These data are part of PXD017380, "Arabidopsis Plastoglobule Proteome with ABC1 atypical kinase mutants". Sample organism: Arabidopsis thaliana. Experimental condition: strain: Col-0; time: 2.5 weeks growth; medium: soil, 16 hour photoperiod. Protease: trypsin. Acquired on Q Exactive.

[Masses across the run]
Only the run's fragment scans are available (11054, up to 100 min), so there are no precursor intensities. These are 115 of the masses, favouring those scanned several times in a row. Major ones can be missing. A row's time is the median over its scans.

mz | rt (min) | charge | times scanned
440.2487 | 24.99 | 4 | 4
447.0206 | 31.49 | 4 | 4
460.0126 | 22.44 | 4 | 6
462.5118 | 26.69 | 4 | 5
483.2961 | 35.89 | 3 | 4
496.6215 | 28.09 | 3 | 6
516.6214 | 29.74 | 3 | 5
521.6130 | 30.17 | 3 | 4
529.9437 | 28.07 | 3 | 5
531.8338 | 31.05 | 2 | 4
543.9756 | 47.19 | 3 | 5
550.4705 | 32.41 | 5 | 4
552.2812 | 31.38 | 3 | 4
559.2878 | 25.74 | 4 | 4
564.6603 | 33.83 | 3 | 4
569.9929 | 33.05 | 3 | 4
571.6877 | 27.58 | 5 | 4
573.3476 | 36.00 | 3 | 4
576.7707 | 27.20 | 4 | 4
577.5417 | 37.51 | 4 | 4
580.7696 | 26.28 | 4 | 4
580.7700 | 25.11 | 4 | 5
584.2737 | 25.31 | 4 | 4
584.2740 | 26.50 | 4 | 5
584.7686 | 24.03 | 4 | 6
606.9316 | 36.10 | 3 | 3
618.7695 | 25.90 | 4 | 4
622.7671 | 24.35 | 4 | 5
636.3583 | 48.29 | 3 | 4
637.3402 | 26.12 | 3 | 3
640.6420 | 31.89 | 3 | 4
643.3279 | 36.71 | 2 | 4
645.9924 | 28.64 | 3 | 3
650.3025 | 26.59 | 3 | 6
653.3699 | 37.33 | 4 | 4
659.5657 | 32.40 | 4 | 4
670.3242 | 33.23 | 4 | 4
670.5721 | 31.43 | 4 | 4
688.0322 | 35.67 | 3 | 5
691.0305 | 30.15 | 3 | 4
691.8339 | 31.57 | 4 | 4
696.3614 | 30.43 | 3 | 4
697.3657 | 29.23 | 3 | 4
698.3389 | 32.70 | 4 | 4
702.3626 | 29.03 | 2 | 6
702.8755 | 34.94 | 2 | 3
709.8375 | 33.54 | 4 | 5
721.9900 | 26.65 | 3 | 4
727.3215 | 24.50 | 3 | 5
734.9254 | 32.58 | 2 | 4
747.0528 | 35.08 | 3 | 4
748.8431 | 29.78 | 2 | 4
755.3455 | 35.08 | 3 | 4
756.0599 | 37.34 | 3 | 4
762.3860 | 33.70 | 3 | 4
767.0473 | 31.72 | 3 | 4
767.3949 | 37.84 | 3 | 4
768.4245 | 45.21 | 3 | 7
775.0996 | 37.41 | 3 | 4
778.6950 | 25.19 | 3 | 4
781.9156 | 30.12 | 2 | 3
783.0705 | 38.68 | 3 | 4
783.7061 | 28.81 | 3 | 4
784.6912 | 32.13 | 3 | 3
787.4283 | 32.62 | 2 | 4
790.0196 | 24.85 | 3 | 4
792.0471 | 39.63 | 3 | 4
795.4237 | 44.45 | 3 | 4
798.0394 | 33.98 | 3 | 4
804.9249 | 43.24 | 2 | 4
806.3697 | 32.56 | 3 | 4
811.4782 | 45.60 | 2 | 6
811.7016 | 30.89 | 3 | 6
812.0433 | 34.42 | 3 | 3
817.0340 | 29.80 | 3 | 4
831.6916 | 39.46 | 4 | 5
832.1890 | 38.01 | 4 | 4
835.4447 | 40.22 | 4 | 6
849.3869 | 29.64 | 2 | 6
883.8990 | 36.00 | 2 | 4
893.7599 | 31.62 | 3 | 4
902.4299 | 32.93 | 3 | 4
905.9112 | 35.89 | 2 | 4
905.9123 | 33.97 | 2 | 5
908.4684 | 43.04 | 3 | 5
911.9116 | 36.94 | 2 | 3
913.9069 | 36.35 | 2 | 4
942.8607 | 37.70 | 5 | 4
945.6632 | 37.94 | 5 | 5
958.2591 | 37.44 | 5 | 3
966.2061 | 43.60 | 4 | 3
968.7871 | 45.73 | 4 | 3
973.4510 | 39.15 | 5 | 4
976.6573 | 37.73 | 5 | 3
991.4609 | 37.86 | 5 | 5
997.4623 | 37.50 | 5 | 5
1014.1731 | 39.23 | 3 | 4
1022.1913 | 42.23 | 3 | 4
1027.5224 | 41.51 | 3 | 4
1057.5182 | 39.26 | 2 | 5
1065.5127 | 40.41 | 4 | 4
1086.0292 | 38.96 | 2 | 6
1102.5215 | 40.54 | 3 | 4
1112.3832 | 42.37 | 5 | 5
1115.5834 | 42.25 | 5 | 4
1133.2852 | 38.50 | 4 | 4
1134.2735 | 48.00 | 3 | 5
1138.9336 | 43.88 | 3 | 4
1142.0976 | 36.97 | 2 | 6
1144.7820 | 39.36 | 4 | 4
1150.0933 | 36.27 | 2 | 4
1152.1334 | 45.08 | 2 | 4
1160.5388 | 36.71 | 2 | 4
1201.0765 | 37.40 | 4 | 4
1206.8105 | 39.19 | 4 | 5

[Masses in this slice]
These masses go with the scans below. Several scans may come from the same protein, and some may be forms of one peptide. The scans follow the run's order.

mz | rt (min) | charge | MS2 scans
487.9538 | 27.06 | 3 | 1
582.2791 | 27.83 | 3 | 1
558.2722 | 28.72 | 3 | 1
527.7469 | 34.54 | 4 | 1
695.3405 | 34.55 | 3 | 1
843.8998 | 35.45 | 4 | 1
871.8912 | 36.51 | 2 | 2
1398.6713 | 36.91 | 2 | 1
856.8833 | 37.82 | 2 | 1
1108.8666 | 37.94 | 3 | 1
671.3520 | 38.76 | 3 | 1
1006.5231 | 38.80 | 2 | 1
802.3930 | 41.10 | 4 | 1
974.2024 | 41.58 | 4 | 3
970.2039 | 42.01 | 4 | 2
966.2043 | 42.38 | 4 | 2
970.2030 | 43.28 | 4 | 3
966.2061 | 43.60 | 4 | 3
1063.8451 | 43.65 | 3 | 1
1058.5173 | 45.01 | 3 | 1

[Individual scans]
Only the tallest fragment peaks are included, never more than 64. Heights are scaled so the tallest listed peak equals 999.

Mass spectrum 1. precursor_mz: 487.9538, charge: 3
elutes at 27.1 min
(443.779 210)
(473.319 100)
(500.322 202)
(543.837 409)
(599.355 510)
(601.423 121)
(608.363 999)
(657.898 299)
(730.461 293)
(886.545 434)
Top hit: FVESLGVEKIGKR
Confidence: secure, 99%
Runners-up: none found
Protein: Ribulose bisphosphate carboxylase/oxygenase activase, chloroplastic (RCA, P10896)
Labelled peaks: 443.779: y8++, 473.319: y4+, 500.322: y9++, 543.837: y10++, 599.355: y11-H2O++, 601.423: y5+, 608.363: y11++, 657.898: y12++, 730.461: y6+, 886.545: y8+

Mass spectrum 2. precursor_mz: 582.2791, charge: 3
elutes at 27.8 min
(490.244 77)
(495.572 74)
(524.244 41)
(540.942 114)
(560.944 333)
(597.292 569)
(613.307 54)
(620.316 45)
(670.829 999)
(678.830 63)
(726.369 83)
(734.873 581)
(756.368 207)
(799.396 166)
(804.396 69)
Top hit: M(+15.99)EKFYWAPTREDR
Confidence: probable, 90%
Runners-up: none found
Protein: Ribulose bisphosphate carboxylase/oxygenase activase, chloroplastic (RCA, P10896)
Labelled peaks: 560.944: p-CH4SO+++, 597.292: y9++, 670.829: y10++, 726.369: y11-NH3++, 734.873: y11++, 756.368: y6-NH3+, 799.396: y12++

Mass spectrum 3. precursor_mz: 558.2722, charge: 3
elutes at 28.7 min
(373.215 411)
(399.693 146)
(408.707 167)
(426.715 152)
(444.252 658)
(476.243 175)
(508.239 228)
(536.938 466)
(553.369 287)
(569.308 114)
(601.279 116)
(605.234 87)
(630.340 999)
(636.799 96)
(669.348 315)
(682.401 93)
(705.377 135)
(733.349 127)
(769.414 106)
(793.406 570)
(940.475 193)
Top hit: DGRM(+15.99)EKFYWAPTR
Confidence: secure, 99%
Runners-up: none found
Protein: Ribulose bisphosphate carboxylase/oxygenase activase, chloroplastic (RCA, P10896)
Labelled peaks: 373.215: y3+, 444.252: y4+, 536.938: p-CH4SO+++, 605.234: b5+, 630.340: y5+, 793.406: y6+, 940.475: y7+

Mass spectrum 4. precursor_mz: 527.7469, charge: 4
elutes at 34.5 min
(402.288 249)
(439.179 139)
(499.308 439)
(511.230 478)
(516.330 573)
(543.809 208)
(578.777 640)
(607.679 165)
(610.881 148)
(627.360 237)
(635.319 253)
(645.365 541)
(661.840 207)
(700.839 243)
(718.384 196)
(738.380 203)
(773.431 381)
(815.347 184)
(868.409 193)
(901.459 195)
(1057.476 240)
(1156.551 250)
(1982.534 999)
Top hit: LMEYGNMLVMEQENVKR, carrying an aluminium ion in place of three protons (+23.958 Da) at an undetermined site
Confidence: probable, 90%
Runners-up: none found
Protein: Ribulose bisphosphate carboxylase/oxygenase activase, chloroplastic (RCA, P10896)
Labelled peaks: 402.288: y3+, 499.308: y4-NH3+, 516.330: y4+, 578.777: y9++, 627.360: y5-H2O+, 635.319: y10++, 700.839: y11++, 773.431: y6+, 1057.476: y8+, 1156.551: y9+

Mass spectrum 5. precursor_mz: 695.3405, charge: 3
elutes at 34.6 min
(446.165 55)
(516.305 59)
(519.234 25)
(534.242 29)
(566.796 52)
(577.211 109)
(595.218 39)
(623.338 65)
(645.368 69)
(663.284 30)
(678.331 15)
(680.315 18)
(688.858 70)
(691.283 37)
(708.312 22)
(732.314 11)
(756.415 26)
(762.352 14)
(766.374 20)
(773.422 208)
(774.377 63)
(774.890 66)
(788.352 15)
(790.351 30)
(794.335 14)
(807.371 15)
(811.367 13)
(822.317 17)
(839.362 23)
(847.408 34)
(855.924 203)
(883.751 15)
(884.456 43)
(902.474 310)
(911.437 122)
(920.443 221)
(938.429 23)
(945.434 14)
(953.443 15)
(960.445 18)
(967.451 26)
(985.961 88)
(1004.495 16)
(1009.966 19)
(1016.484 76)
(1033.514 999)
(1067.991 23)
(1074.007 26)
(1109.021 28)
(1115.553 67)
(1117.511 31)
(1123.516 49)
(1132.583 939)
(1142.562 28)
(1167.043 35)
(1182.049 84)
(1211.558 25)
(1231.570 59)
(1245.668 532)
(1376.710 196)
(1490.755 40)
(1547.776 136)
Compared with scan 4, the neutral mass is about 23.96 Da lighter. Moved by the same mass, divided by the ion's charge: that scan's y8+ to 1033.514, y9+ to 1132.583, y9++ to 566.796, y10++ to 623.338, y11++ to 688.858.
Top hit: LMEYGNMLVMEQENVKR
Confidence: secure, 99%
Runners-up: none found
Protein: Ribulose bisphosphate carboxylase/oxygenase activase, chloroplastic (RCA, P10896)
Labelled peaks: 519.234: b4-H2O+, 566.796: y9++, 623.338: y10++, 645.368: y5+, 680.315: a6+, 688.858: y11++, 691.283: b6-NH3+, 708.312: b6+, 822.317: b7-NH3+, 847.408: y14-NH3++, 855.924: y14++, 884.456: y7-H2O+, 902.474: y7+, 911.437: y15-H2O++, 920.443: y15++, 985.961: y16++, 1016.484: y8-NH3+, 1033.514: y8+, 1115.553: y9-NH3+, 1132.583: y9+, 1245.668: y10+, 1376.710: y11+, 1490.755: y12+, 1547.776: y13+

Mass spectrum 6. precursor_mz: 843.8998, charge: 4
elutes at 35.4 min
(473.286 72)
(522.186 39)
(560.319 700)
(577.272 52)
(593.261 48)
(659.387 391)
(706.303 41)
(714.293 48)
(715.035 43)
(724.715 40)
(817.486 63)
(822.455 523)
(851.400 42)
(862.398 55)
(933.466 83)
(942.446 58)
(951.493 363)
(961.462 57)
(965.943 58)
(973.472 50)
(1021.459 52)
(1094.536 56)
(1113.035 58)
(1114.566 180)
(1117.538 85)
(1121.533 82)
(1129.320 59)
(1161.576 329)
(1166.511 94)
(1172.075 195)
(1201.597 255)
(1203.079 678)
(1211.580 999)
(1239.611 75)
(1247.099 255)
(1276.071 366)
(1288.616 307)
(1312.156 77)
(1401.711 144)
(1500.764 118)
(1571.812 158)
Top hit: GM(+15.99)VDSVFQAPM(+31.99)GTGTHHAVLSSYEYVSQGLR
Confidence: outside chance, 35%
Runners-up: none found
Protein: Ribulose bisphosphate carboxylase/oxygenase activase, chloroplastic (RCA, P10896), if the peptide is right
Labelled peaks: 473.286: y4+, 560.319: y5+, 659.387: y6+, 822.455: y7+, 951.493: y8+, 1114.566: y9+, 1201.597: y10+, 1203.079: y22-NH3++, 1211.580: y22++, 1247.099: y23++, 1276.071: b24++, 1288.616: y11+, 1401.711: y12+, 1500.764: y13+, 1571.812: y14+

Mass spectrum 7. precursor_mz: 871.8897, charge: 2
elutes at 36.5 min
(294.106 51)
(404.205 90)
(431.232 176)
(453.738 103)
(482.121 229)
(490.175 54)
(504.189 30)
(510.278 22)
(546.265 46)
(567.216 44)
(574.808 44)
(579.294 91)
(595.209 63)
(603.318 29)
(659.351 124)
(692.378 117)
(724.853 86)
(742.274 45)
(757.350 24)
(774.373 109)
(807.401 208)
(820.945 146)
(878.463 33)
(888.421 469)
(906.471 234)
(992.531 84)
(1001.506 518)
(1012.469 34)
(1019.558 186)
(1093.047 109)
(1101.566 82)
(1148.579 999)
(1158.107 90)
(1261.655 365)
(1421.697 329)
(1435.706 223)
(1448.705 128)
Top hit: M(+15.99)C(+71.04)C(+57.02)LFINDLDAGAGR
Confidence: probable, 90%
Runners-up: none found
Protein: Ribulose bisphosphate carboxylase/oxygenase activase, chloroplastic (RCA, P10896)
Labelled peaks: 431.232: y5+, 482.121: b3+, 546.265: y6+, 595.209: b4+, 659.351: y7+, 742.274: b5+, 757.350: y8-NH3+, 774.373: y8+, 888.421: y9+, 1001.506: y10+, 1148.579: y11+, 1261.655: y12+, 1421.697: y13+

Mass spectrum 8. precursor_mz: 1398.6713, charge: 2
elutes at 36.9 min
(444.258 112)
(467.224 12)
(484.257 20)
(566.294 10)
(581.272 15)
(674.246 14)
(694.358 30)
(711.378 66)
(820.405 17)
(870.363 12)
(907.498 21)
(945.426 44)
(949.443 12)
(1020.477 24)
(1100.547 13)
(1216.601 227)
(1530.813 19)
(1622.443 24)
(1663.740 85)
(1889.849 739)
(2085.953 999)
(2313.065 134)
Top hit: no peptide assigned

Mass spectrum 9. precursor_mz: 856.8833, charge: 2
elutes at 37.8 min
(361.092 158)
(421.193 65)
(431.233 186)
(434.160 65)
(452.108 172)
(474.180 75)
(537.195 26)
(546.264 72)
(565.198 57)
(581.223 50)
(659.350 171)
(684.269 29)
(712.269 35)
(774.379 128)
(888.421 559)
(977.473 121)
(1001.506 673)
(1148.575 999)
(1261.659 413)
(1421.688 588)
Compared with scan 7, the neutral mass is about 30.01 Da lighter. Recurring here: scan 7's y6+, y7+, y8+, y9+, y10+, y11+, y12+ and y13+. Moved by the same mass: scan 7's b3+ to 452.108, b4+ to 565.198, b5+ to 712.269.
Top hit: MC(+57.02)C(+57.02)LFINDLDAGAGR
Confidence: secure, 99%
Runners-up: none found
Protein: Ribulose bisphosphate carboxylase/oxygenase activase, chloroplastic (RCA, P10896)
Labelled peaks: 421.193: internal-C(+57.02)LF, 431.233: y5+, 452.108: b3+, 546.264: y6+, 565.198: b4+, 581.223: internal-C(+57.02)C(+57.02)LF, 659.350: y7+, 684.269: a5+, 712.269: b5+, 774.379: y8+, 888.421: y9+, 1001.506: y10+, 1148.575: y11+, 1261.659: y12+, 1421.688: y13+

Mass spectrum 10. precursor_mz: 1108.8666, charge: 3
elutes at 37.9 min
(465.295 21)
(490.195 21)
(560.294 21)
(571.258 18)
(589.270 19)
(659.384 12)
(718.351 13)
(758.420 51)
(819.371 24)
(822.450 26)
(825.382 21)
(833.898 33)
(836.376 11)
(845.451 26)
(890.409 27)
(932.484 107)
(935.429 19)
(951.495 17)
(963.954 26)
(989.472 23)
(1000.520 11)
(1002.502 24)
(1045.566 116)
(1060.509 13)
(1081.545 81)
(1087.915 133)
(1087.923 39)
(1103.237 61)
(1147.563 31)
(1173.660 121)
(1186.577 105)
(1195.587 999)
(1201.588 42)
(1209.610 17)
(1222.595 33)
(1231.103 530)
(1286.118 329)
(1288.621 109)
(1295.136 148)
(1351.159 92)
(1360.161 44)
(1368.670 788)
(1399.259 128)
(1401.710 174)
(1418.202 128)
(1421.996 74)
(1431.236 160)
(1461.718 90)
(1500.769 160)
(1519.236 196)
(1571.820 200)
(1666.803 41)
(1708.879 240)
Top hit: GMVDSVFQAPMGTGTHHAVLSSYEYVSQGLR
Confidence: secure, 99%
Runners-up: none found
Protein: Ribulose bisphosphate carboxylase/oxygenase activase, chloroplastic (RCA, P10896)
Labelled peaks: 490.195: b5+, 571.258: b6-H2O+, 589.270: b6+, 659.384: y6+, 822.450: y7+, 935.429: b9+, 951.495: y8+, 1002.502: y18++, 1081.545: y20++, 1186.577: y22-H2O++, 1195.587: y22++, 1201.588: y10+, 1222.595: y23-NH3++, 1231.103: y23++, 1286.118: y24-H2O++, 1288.621: y11+, 1295.136: y24++, 1360.161: y25-NH3++, 1368.670: y25++, 1401.710: y12+, 1418.202: y26++, 1461.718: y27++, 1500.769: y13+, 1519.236: y28++, 1571.820: y14+, 1708.879: y15+
Likely interfering peptide: IITHPNFNGNTLDNDIM(+15.99)LIKLSSPATLNSR [z=3] - 758.420: y7+, 845.451: y8+, 932.484: y9+, 1045.566: y10+, 1173.660: y11+, 1209.610: b11+

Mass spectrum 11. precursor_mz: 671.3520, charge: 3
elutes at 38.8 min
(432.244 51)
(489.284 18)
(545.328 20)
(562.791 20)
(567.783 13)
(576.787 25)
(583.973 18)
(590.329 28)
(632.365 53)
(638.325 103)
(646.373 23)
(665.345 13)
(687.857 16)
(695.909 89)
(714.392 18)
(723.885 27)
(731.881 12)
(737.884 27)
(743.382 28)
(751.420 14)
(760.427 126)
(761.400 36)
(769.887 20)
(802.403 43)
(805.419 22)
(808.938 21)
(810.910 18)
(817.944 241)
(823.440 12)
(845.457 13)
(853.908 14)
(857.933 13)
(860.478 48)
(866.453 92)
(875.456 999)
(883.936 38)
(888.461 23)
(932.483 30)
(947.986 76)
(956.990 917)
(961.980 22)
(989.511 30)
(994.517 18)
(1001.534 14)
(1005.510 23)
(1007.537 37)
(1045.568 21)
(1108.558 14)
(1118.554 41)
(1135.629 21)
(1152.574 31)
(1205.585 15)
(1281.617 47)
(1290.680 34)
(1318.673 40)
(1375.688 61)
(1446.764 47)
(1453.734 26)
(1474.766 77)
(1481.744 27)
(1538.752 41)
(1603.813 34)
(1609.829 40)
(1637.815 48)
Top hit: VYDDEVRKFVESLGVEK
Confidence: secure, 99%
Runners-up: none found
Protein: Ribulose bisphosphate carboxylase/oxygenase activase, chloroplastic (RCA, P10896)
Labelled peaks: 432.244: y4+, 545.328: y5+, 567.783: b9-H2O++, 576.787: b9++, 583.973: y15+++, 632.365: y6+, 638.325: y16+++, 646.373: y11++, 665.345: p-H2O+++, 695.909: y12++, 743.382: y7-H2O+, 751.420: y13-H2O++, 760.427: y13++, 761.400: y7+, 808.938: y14-H2O++, 810.910: b14-NH3++, 817.944: y14++, 860.478: y8+, 866.453: y15-H2O++, 875.456: y15++, 947.986: y16-H2O++, 956.990: y16++, 989.511: y9-H2O+, 1005.510: b8+, 1007.537: y9+, 1135.629: y10+, 1152.574: b9+, 1609.829: a14+, 1637.815: b14+

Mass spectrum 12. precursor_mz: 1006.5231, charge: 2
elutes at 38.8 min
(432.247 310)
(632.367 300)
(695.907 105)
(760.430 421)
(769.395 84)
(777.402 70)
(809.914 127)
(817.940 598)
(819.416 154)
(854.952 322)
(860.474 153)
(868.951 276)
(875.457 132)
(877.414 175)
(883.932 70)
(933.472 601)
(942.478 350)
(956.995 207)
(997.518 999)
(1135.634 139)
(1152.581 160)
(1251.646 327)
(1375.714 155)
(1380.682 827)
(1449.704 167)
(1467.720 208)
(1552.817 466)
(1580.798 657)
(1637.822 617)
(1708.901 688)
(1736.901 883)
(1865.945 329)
The same neutral mass as scan 11, in a different charge state and at about the same time. The peaks in common include that scan's y6+, y8+, y10+, y12++, y13++, y14++, y15++ and y16++.
Top hit: VYDDEVRKFVESLGVEK
Confidence: secure, 99%
Runners-up: none found
Protein: Ribulose bisphosphate carboxylase/oxygenase activase, chloroplastic (RCA, P10896)
Labelled peaks: 432.247: y4+, 632.367: y6+, 695.907: y12++, 760.430: y13++, 817.940: y14++, 819.416: b14++, 860.474: y8+, 868.951: b15++, 875.457: y15++, 877.414: b7+, 933.472: b16++, 956.995: y16++, 997.518: p-H2O++, 1135.634: y10+, 1152.581: b9+, 1251.646: b10+, 1380.682: b11+, 1449.704: b12-H2O+, 1467.720: b12+, 1552.817: a13+, 1580.798: b13+, 1637.822: b14+, 1708.901: a15+, 1736.901: b15+, 1865.945: b16+

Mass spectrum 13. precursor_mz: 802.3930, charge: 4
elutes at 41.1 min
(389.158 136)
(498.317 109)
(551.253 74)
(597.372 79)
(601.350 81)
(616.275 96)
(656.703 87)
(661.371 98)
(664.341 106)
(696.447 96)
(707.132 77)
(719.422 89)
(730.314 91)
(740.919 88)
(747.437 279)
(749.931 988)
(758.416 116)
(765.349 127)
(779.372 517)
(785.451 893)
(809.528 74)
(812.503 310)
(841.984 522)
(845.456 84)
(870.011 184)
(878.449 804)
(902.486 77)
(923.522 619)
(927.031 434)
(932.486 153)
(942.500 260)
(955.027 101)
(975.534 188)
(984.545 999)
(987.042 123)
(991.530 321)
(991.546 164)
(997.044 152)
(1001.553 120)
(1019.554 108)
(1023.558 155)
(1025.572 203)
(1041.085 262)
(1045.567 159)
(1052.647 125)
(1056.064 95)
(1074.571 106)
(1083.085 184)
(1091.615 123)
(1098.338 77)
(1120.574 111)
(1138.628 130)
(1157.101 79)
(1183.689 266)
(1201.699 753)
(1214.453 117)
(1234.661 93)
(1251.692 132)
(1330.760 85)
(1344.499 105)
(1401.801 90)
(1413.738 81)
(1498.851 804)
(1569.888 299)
Top hit: QYNLDNM(+15.99)M(+15.99)DGFYIAPAFMDKLVVHITK
Confidence: secure, 99%
Runners-up: none found
Protein: Ribulose bisphosphate carboxylase/oxygenase activase, chloroplastic (RCA, P10896)
Labelled peaks: 597.372: y5+, 616.275: b5-H2O+, 696.447: y6+, 730.314: b6-H2O+, 740.919: y13-H2O++, 749.931: y13++, 785.451: y14++, 809.528: y7+, 841.984: y15++, 923.522: y16++, 997.044: y17++, 1025.572: y18++, 1052.647: y9+, 1074.571: y19-NH3++, 1083.085: y19++, 1183.689: y10+, 1214.453: b10+, 1330.760: y11+, 1344.499: b11-NH3+, 1401.801: y12+, 1498.851: y13+, 1569.888: y14+

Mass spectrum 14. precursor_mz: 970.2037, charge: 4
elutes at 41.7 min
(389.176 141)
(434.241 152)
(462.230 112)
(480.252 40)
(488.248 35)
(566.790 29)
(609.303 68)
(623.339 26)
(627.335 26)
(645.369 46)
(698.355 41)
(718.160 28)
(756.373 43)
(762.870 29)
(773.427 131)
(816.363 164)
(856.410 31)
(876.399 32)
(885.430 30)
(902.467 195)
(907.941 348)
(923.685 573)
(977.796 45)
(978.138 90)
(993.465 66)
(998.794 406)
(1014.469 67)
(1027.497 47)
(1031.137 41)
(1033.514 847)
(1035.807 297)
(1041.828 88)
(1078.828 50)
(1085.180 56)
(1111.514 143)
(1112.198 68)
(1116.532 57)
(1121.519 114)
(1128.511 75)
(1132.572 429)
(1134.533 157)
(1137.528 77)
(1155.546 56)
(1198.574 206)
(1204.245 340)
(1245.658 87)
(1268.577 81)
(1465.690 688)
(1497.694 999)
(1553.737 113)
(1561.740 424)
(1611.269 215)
Top hit: EGPPVFEQPEM(+15.99)TYEKLM(+15.99)EYGNMLVMEQENVKR
Confidence: uncertain, 40%
Runners-up: EGPPVFEQPEMTYEKLM(+15.99)EYGNM(+15.99)LVMEQENVKR (outside chance, 35%); EGPPVFEQPEM(+15.99)TYEKLMEYGNM(+15.99)LVMEQENVKR (outside chance, 10%)
Too few site-determining ions to place the modification firmly.
Protein: Ribulose bisphosphate carboxylase/oxygenase activase, chloroplastic (RCA, P10896)
Labelled peaks (first sequence): 462.230: b5-H2O+, 480.252: b5+, 566.790: y9++, 609.303: b6-H2O+, 623.339: y10++, 645.369: y5+, 698.355: internal-PPVFEQ, 773.427: y6+, 885.430: y7-NH3+, 902.467: y7+, 923.685: y30++++, 998.794: y24+++, 1033.514: y8+, 1132.572: y9+, 1245.658: y10+, 1465.690: y24-CH4SO++, 1497.694: y24++, 1561.740: y25++

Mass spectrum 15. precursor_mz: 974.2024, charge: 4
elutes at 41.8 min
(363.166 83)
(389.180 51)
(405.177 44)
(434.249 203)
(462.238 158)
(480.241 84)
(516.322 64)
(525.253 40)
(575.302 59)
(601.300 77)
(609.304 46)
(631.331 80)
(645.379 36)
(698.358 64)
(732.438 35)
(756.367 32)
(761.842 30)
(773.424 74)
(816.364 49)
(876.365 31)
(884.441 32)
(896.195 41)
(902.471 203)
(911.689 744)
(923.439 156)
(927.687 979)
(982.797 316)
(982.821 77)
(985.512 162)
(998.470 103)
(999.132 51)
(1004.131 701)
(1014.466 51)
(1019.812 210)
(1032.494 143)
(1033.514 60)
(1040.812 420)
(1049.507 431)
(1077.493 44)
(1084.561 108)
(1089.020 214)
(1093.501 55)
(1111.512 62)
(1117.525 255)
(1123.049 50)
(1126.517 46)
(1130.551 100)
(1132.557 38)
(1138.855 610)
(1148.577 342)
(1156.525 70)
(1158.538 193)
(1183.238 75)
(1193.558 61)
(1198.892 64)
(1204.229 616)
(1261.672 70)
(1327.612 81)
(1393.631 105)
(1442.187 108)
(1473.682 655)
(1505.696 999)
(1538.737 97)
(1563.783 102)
Top hit: EGPPVFEQPEMTYEKLM(+31.99)EYGNMLVM(+15.99)EQENVKR
Confidence: outside chance, 20%
Runners-up: EGPPVFEQPEMTYEKLMEYGNM(+31.99)LVM(+15.99)EQENVKR (outside chance, 15%)
Too few site-determining ions to place the modification firmly.
Protein: Ribulose bisphosphate carboxylase/oxygenase activase, chloroplastic (RCA, P10896), if the peptide is right
Labelled peaks (first sequence): 363.166: b4-H2O+, 405.177: internal-FEQ, 462.238: b5-H2O+, 480.241: b5+, 516.322: y4+, 525.253: y8++, 601.300: internal-PVFEQ, 609.304: b6-H2O+, 631.331: y10++, 645.379: y5+, 698.358: internal-PPVFEQ, 756.367: b7+, 773.424: y6+, 884.441: y7-H2O+, 902.471: y7+, 927.687: y30++++, 985.512: y8-CH4SO+, 1004.131: y24+++, 1032.494: y8-NH3+, 1049.507: y8+, 1093.501: b10-NH3+, 1130.551: y18++, 1138.855: y27+++, 1148.577: y9+, 1204.229: y29+++, 1261.672: y10+, 1505.696: y24++, 1563.783: y13+

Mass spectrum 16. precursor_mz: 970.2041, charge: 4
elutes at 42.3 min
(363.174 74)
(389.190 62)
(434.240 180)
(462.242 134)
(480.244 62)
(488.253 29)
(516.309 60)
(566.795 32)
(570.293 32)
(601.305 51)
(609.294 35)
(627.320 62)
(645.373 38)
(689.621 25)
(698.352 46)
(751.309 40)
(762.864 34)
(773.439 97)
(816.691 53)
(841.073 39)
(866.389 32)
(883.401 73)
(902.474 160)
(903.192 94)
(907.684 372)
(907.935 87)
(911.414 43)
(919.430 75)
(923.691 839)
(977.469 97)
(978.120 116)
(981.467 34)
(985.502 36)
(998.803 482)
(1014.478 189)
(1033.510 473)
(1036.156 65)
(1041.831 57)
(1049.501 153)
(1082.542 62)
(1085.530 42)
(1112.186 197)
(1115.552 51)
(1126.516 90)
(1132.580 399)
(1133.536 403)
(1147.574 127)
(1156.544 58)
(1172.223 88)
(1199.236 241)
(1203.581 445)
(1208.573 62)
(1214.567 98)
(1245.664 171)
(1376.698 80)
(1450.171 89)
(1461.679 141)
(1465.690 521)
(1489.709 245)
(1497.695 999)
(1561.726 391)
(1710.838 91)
Against scan 5, this peptide measures about 1793.79 Da heavier. Shared peaks include scan 5's y5+, y7+, y8+, y9+, y9++, y10+ and y11+.
Top hit: EGPPVFEQPEM(+15.99)TYEKLM(+15.99)EYGNMLVMEQENVKR
Confidence: probable, 85%
Runners-up: none found
Protein: Ribulose bisphosphate carboxylase/oxygenase activase, chloroplastic (RCA, P10896)
Labelled peaks: 462.242: b5-H2O+, 480.244: b5+, 566.795: y9++, 570.293: internal-PPVFE, 601.305: internal-PVFEQ, 609.294: b6-H2O+, 627.320: b6+, 645.373: y5+, 698.352: internal-PPVFEQ, 773.439: y6+, 902.474: y7+, 923.691: y30++++, 981.467: b9+, 998.803: y24+++, 1033.510: y8+, 1115.552: y9-NH3+, 1132.580: y9+, 1133.536: y27+++, 1245.664: y10+, 1376.698: y11+, 1465.690: y24-CH4SO++, 1497.695: y24++, 1561.726: y25++, 1710.838: y14+

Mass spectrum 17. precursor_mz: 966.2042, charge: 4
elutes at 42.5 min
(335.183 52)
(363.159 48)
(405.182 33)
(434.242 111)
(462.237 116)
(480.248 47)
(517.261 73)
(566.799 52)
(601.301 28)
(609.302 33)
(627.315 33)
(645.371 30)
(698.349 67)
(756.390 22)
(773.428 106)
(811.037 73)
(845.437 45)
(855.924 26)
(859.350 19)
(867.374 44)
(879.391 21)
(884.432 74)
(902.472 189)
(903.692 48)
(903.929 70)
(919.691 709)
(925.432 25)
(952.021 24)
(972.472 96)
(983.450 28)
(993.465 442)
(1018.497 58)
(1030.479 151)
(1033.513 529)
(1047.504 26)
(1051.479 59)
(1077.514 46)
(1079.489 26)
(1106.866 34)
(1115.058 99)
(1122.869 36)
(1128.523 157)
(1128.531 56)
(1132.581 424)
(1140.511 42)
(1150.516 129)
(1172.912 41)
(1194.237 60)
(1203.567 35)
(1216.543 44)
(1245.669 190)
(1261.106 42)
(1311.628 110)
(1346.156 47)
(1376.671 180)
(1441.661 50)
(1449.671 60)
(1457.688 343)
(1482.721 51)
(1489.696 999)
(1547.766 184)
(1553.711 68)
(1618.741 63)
Compared with scan 16, the neutral mass is about 16.00 Da lighter. Shared peaks include scan 16's b6+, y5+, y6+, y7+, y8+, y9+, y9++ and y10+. Shifted by that mass, divided by the ion's charge: scan 16's y24++ to 1489.696, y24+++ to 993.465, y25++ to 1553.711, y30++++ to 919.691.
Top hit: EGPPVFEQPEMTYEKLM(+15.99)EYGNMLVMEQENVKR
Confidence: uncertain, 55%
Runners-up: EGPPVFEQPEM(+15.99)TYEKLMEYGNMLVMEQENVKR (outside chance, 35%)
Too few site-determining ions to place the modification firmly.
Protein: Ribulose bisphosphate carboxylase/oxygenase activase, chloroplastic (RCA, P10896)
Labelled peaks (first sequence): 405.182: internal-FEQ, 462.237: b5-H2O+, 480.248: b5+, 517.261: y8++, 566.799: y9++, 601.301: internal-PVFEQ, 609.302: b6-H2O+, 627.315: b6+, 645.371: y5+, 698.349: internal-PPVFEQ, 773.428: y6+, 855.924: y14++, 902.472: y7+, 919.691: y30++++, 993.465: y24+++, 1033.513: y8+, 1132.581: y9+, 1245.669: y10+, 1489.696: y24++, 1547.766: y13+, 1553.711: y25++

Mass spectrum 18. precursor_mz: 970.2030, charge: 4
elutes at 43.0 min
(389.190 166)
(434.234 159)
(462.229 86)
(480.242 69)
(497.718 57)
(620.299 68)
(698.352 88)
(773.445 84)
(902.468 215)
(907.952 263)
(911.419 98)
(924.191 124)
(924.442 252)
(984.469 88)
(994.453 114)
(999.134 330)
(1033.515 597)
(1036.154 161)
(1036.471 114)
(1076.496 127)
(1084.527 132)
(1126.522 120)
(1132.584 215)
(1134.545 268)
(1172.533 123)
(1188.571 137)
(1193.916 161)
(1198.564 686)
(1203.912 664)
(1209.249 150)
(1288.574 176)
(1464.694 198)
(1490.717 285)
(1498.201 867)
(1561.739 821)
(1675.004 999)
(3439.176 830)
Top hit: EGPPVFEQPEMTYEKLM(+15.99)EYGNM(+15.99)LVMEQENVKR
Confidence: outside chance, 25%
Runners-up: EGPPVFEQPEM(+15.99)TYEKLMEYGNM(+15.99)LVMEQENVKR (outside chance, 20%); EGPPVFEQPEM(+15.99)TYEKLM(+15.99)EYGNMLVMEQENVKR (outside chance, 10%)
Too few site-determining ions to place the modification firmly.
Protein: Ribulose bisphosphate carboxylase/oxygenase activase, chloroplastic (RCA, P10896), if the peptide is right
Labelled peaks (first sequence): 462.229: b5-H2O+, 480.242: b5+, 698.352: internal-PPVFEQ, 773.445: y6+, 902.468: y7+, 1033.515: y8+, 1076.496: b18++, 1132.584: y9+, 1561.739: y25++

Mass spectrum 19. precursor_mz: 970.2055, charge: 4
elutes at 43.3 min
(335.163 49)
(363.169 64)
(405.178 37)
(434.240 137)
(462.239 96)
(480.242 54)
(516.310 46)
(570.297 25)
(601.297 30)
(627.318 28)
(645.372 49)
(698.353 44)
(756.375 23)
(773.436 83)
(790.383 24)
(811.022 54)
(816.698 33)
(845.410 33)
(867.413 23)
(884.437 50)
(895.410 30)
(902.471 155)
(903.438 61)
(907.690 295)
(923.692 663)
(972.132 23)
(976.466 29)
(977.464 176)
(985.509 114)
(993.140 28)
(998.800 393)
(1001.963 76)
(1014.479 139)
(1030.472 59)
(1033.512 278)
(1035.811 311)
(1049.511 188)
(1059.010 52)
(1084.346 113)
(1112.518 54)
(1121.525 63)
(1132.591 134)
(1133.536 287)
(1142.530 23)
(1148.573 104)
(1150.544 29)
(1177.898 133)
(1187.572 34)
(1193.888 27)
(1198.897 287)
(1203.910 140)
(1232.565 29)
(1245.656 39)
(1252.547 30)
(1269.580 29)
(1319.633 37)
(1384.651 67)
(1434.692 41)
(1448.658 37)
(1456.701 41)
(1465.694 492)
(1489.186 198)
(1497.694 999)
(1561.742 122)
Top hit: EGPPVFEQPEMTYEKLM(+15.99)EYGNM(+15.99)LVMEQENVKR
Confidence: uncertain, 40%
Runners-up: EGPPVFEQPEMTYEKLMEYGNM(+15.99)LVM(+15.99)EQENVKR (outside chance, 35%); EGPPVFEQPEMTYEKLM(+15.99)EYGNMLVM(+15.99)EQENVKR (outside chance, 5%)
Too few site-determining ions to place the modification firmly.
Protein: Ribulose bisphosphate carboxylase/oxygenase activase, chloroplastic (RCA, P10896)
Labelled peaks (first sequence): 363.169: b4-H2O+, 405.178: internal-FEQ, 462.239: b5-H2O+, 480.242: b5+, 570.297: internal-PPVFE, 627.318: b6+, 645.372: y5+, 698.353: internal-PPVFEQ, 756.375: b7+, 773.436: y6+, 884.437: b8+, 902.471: y7+, 923.692: y30++++, 998.800: y24+++, 1001.963: y16++, 1033.512: y8+, 1049.511: y17-H2O++, 1132.591: y9+, 1133.536: y27+++, 1198.897: y29+++, 1245.656: y10+, 1384.651: y22++, 1465.694: y24-CH4SO++, 1489.186: y24-NH3++, 1497.694: y24++, 1561.742: y25++

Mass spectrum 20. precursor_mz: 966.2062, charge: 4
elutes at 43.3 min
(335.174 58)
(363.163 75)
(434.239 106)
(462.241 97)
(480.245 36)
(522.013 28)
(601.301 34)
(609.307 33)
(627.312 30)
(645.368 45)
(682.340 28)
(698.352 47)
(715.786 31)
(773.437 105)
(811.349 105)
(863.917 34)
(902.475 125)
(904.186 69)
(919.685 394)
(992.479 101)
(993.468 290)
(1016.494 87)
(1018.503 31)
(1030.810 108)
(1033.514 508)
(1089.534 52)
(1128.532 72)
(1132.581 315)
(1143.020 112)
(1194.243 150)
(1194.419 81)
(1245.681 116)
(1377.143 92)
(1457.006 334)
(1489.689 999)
Against scan 16, the neutral mass is about 15.99 Da lighter. Recurring here: that scan's b5+, b6+, y5+, y6+, y7+, y8+, y9+ and y10+. Moved by the same mass, divided by the ion's charge: that scan's y24++ to 1489.689, y24+++ to 993.468, y30++++ to 919.685.
Top hit: EGPPVFEQPEMTYEKLMEYGNM(+15.99)LVMEQENVKR
Confidence: favoured, 65%
Runners-up: EGPPVFEQPEMTYEKLM(+15.99)EYGNMLVMEQENVKR (outside chance, 15%); EGPPVFEQPEM(+15.99)TYEKLMEYGNMLVMEQENVKR (outside chance, 10%)
Too few site-determining ions to place the modification firmly.
Protein: Ribulose bisphosphate carboxylase/oxygenase activase, chloroplastic (RCA, P10896)
Labelled peaks (first sequence): 363.163: b4-H2O+, 462.241: b5-H2O+, 480.245: b5+, 601.301: internal-PVFEQ, 609.307: b6-H2O+, 627.312: b6+, 645.368: y5+, 698.352: internal-PPVFEQ, 773.437: y6+, 863.917: y14++, 902.475: y7+, 919.685: y30++++, 993.468: y24+++, 1016.494: y8-NH3+, 1033.514: y8+, 1132.581: y9+, 1245.681: y10+, 1489.689: y24++

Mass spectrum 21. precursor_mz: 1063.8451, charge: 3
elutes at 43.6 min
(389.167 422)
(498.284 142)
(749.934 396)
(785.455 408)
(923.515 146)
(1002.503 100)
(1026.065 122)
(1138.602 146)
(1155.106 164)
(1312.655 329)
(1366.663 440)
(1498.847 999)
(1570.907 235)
Against scan 13, the neutral mass is about 17.03 Da lighter. Shared peaks include that scan's y13+, y13++, y14++ and y16++.
Top hit: (-17.03)-QYNLDNM(+15.99)M(+15.99)DGFYIAPAFMDKLVVHITK
Confidence: uncertain, 60%
Runners-up: none found
Protein: Ribulose bisphosphate carboxylase/oxygenase activase, chloroplastic (RCA, P10896), if the peptide is right
Labelled peaks: 749.934: y13++, 785.455: y14++, 923.515: y16++, 1498.847: y13+

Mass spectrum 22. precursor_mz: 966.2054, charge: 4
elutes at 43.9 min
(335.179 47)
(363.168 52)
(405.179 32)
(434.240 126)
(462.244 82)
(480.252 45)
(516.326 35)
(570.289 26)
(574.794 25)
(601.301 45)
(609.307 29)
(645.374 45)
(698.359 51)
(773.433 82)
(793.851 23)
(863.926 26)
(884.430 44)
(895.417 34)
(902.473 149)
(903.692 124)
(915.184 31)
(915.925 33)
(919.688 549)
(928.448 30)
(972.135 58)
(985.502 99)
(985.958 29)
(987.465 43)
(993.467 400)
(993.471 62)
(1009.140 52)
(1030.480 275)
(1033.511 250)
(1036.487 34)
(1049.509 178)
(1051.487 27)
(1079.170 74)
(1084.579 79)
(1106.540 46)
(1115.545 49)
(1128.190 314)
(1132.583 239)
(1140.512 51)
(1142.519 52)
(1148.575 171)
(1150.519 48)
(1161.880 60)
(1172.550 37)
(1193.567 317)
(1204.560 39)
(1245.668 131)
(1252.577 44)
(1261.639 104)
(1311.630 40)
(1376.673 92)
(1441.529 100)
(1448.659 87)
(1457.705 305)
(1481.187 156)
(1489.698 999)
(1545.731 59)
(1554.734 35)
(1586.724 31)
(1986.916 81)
Compared with scan 16, this peptide measures about 15.99 Da lighter. Recurring here: scan 16's b5+, y5+, y6+, y7+, y8+, y9+ and y10+. Moved by the same mass, divided by the ion's charge: scan 16's y24++ to 1489.698, y24+++ to 993.467, y27+++ to 1128.190, y30++++ to 919.688.
Top hit: EGPPVFEQPEMTYEKLMEYGNM(+15.99)LVMEQENVKR
Confidence: favoured, 65%
Runners-up: EGPPVFEQPEM(+15.99)TYEKLMEYGNMLVMEQENVKR (outside chance, 10%); EGPPVFEQPEMTYEKLMEYGNMLVM(+15.99)EQENVKR (outside chance, 10%)
Too few site-determining ions to place the modification firmly.
Protein: Ribulose bisphosphate carboxylase/oxygenase activase, chloroplastic (RCA, P10896)
Labelled peaks (first sequence): 363.168: b4-H2O+, 405.179: internal-FEQ, 480.252: b5+, 516.326: y4+, 601.301: internal-PVFEQ, 609.307: b6-H2O+, 645.374: y5+, 698.359: internal-PPVFEQ, 773.433: y6+, 863.926: y14++, 884.430: b8+, 902.473: y7+, 919.688: y30++++, 928.448: y15++, 993.467: y24+++, 1033.511: y8+, 1079.170: y26+++, 1115.545: y9-NH3+, 1128.190: y27+++, 1132.583: y9+, 1193.567: y29+++, 1245.668: y10+, 1457.705: y24-CH4SO++, 1481.187: y24-NH3++, 1489.698: y24++, 1986.916: y16+

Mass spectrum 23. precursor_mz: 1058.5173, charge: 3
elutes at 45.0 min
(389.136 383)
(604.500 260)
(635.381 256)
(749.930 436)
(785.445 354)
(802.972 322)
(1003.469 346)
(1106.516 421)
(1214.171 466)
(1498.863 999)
Top hit: (-17.03)-QYNLDNMM(+15.99)DGFYIAPAFMDKLVVHITK
Confidence: outside chance, 30%
Runners-up: (-17.03)-QYNLDNM(+15.99)MDGFYIAPAFMDKLVVHITK (outside chance, 30%)
Too few site-determining ions to place the modification firmly.
Protein: Ribulose bisphosphate carboxylase/oxygenase activase, chloroplastic (RCA, P10896), if the peptide is right
Labelled peaks (first sequence): 749.930: y13++, 785.445: y14++, 1498.863: y13+

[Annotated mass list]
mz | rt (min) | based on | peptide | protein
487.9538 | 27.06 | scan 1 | FVESLGVEKIGKR | RCA
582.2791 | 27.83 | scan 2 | M(+15.99)EKFYWAPTREDR | RCA
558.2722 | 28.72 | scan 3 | DGRM(+15.99)EKFYWAPTR | RCA
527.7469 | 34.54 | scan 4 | LMEYGNMLVMEQENVKR plus an aluminium ion in place of three protons (+23.958 Da), site not determined | RCA
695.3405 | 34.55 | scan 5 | LMEYGNMLVMEQENVKR | RCA
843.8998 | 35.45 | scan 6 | GM(+15.99)VDSVFQAPM(+31.99)GTGTHHAVLSSYEYVSQGLR (only a guess) | RCA, if the peptide is right
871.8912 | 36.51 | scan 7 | M(+15.99)C(+71.04)C(+57.02)LFINDLDAGAGR | RCA
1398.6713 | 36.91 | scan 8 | unassigned | -
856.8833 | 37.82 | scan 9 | MC(+57.02)C(+57.02)LFINDLDAGAGR | RCA
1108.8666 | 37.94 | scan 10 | GMVDSVFQAPMGTGTHHAVLSSYEYVSQGLR | RCA
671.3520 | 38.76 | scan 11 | VYDDEVRKFVESLGVEK | RCA
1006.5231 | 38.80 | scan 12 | VYDDEVRKFVESLGVEK | RCA
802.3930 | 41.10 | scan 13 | QYNLDNM(+15.99)M(+15.99)DGFYIAPAFMDKLVVHITK | RCA
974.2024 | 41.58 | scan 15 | EGPPVFEQPEMTYEKLM(+31.99)EYGNMLVM(+15.99)EQENVKR (only a guess) | RCA, if the peptide is right
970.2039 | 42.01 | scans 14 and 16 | EGPPVFEQPEM(+15.99)TYEKLM(+15.99)EYGNMLVMEQENVKR | RCA
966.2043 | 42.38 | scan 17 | EGPPVFEQPEMTYEKLM(+15.99)EYGNMLVMEQENVKR (site uncertain) | RCA
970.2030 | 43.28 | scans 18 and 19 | EGPPVFEQPEMTYEKLM(+15.99)EYGNM(+15.99)LVMEQENVKR (site uncertain) | RCA
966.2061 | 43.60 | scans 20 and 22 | EGPPVFEQPEMTYEKLMEYGNM(+15.99)LVMEQENVKR (site uncertain) | RCA
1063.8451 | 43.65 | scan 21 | (-17.03)-QYNLDNM(+15.99)M(+15.99)DGFYIAPAFMDKLVVHITK (uncertain) | RCA, if the peptide is right
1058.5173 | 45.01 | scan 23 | (-17.03)-QYNLDNMM(+15.99)DGFYIAPAFMDKLVVHITK (only a guess) | RCA, if the peptide is right

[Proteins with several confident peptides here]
- Scans 1, 2, 3, 4, 5, 7, 9, 10, 11, 12, 13, 14, 16, 17, 19, 20 and 22: 9 peptides of Ribulose bisphosphate carboxylase/oxygenase activase, chloroplastic (RCA, P10896). These scans cover residues 90-147, 222-236, 297-312, 352-372 and 378-409 of its 474 residues. Scans 6, 15, 18, 21 and 23 may belong here too.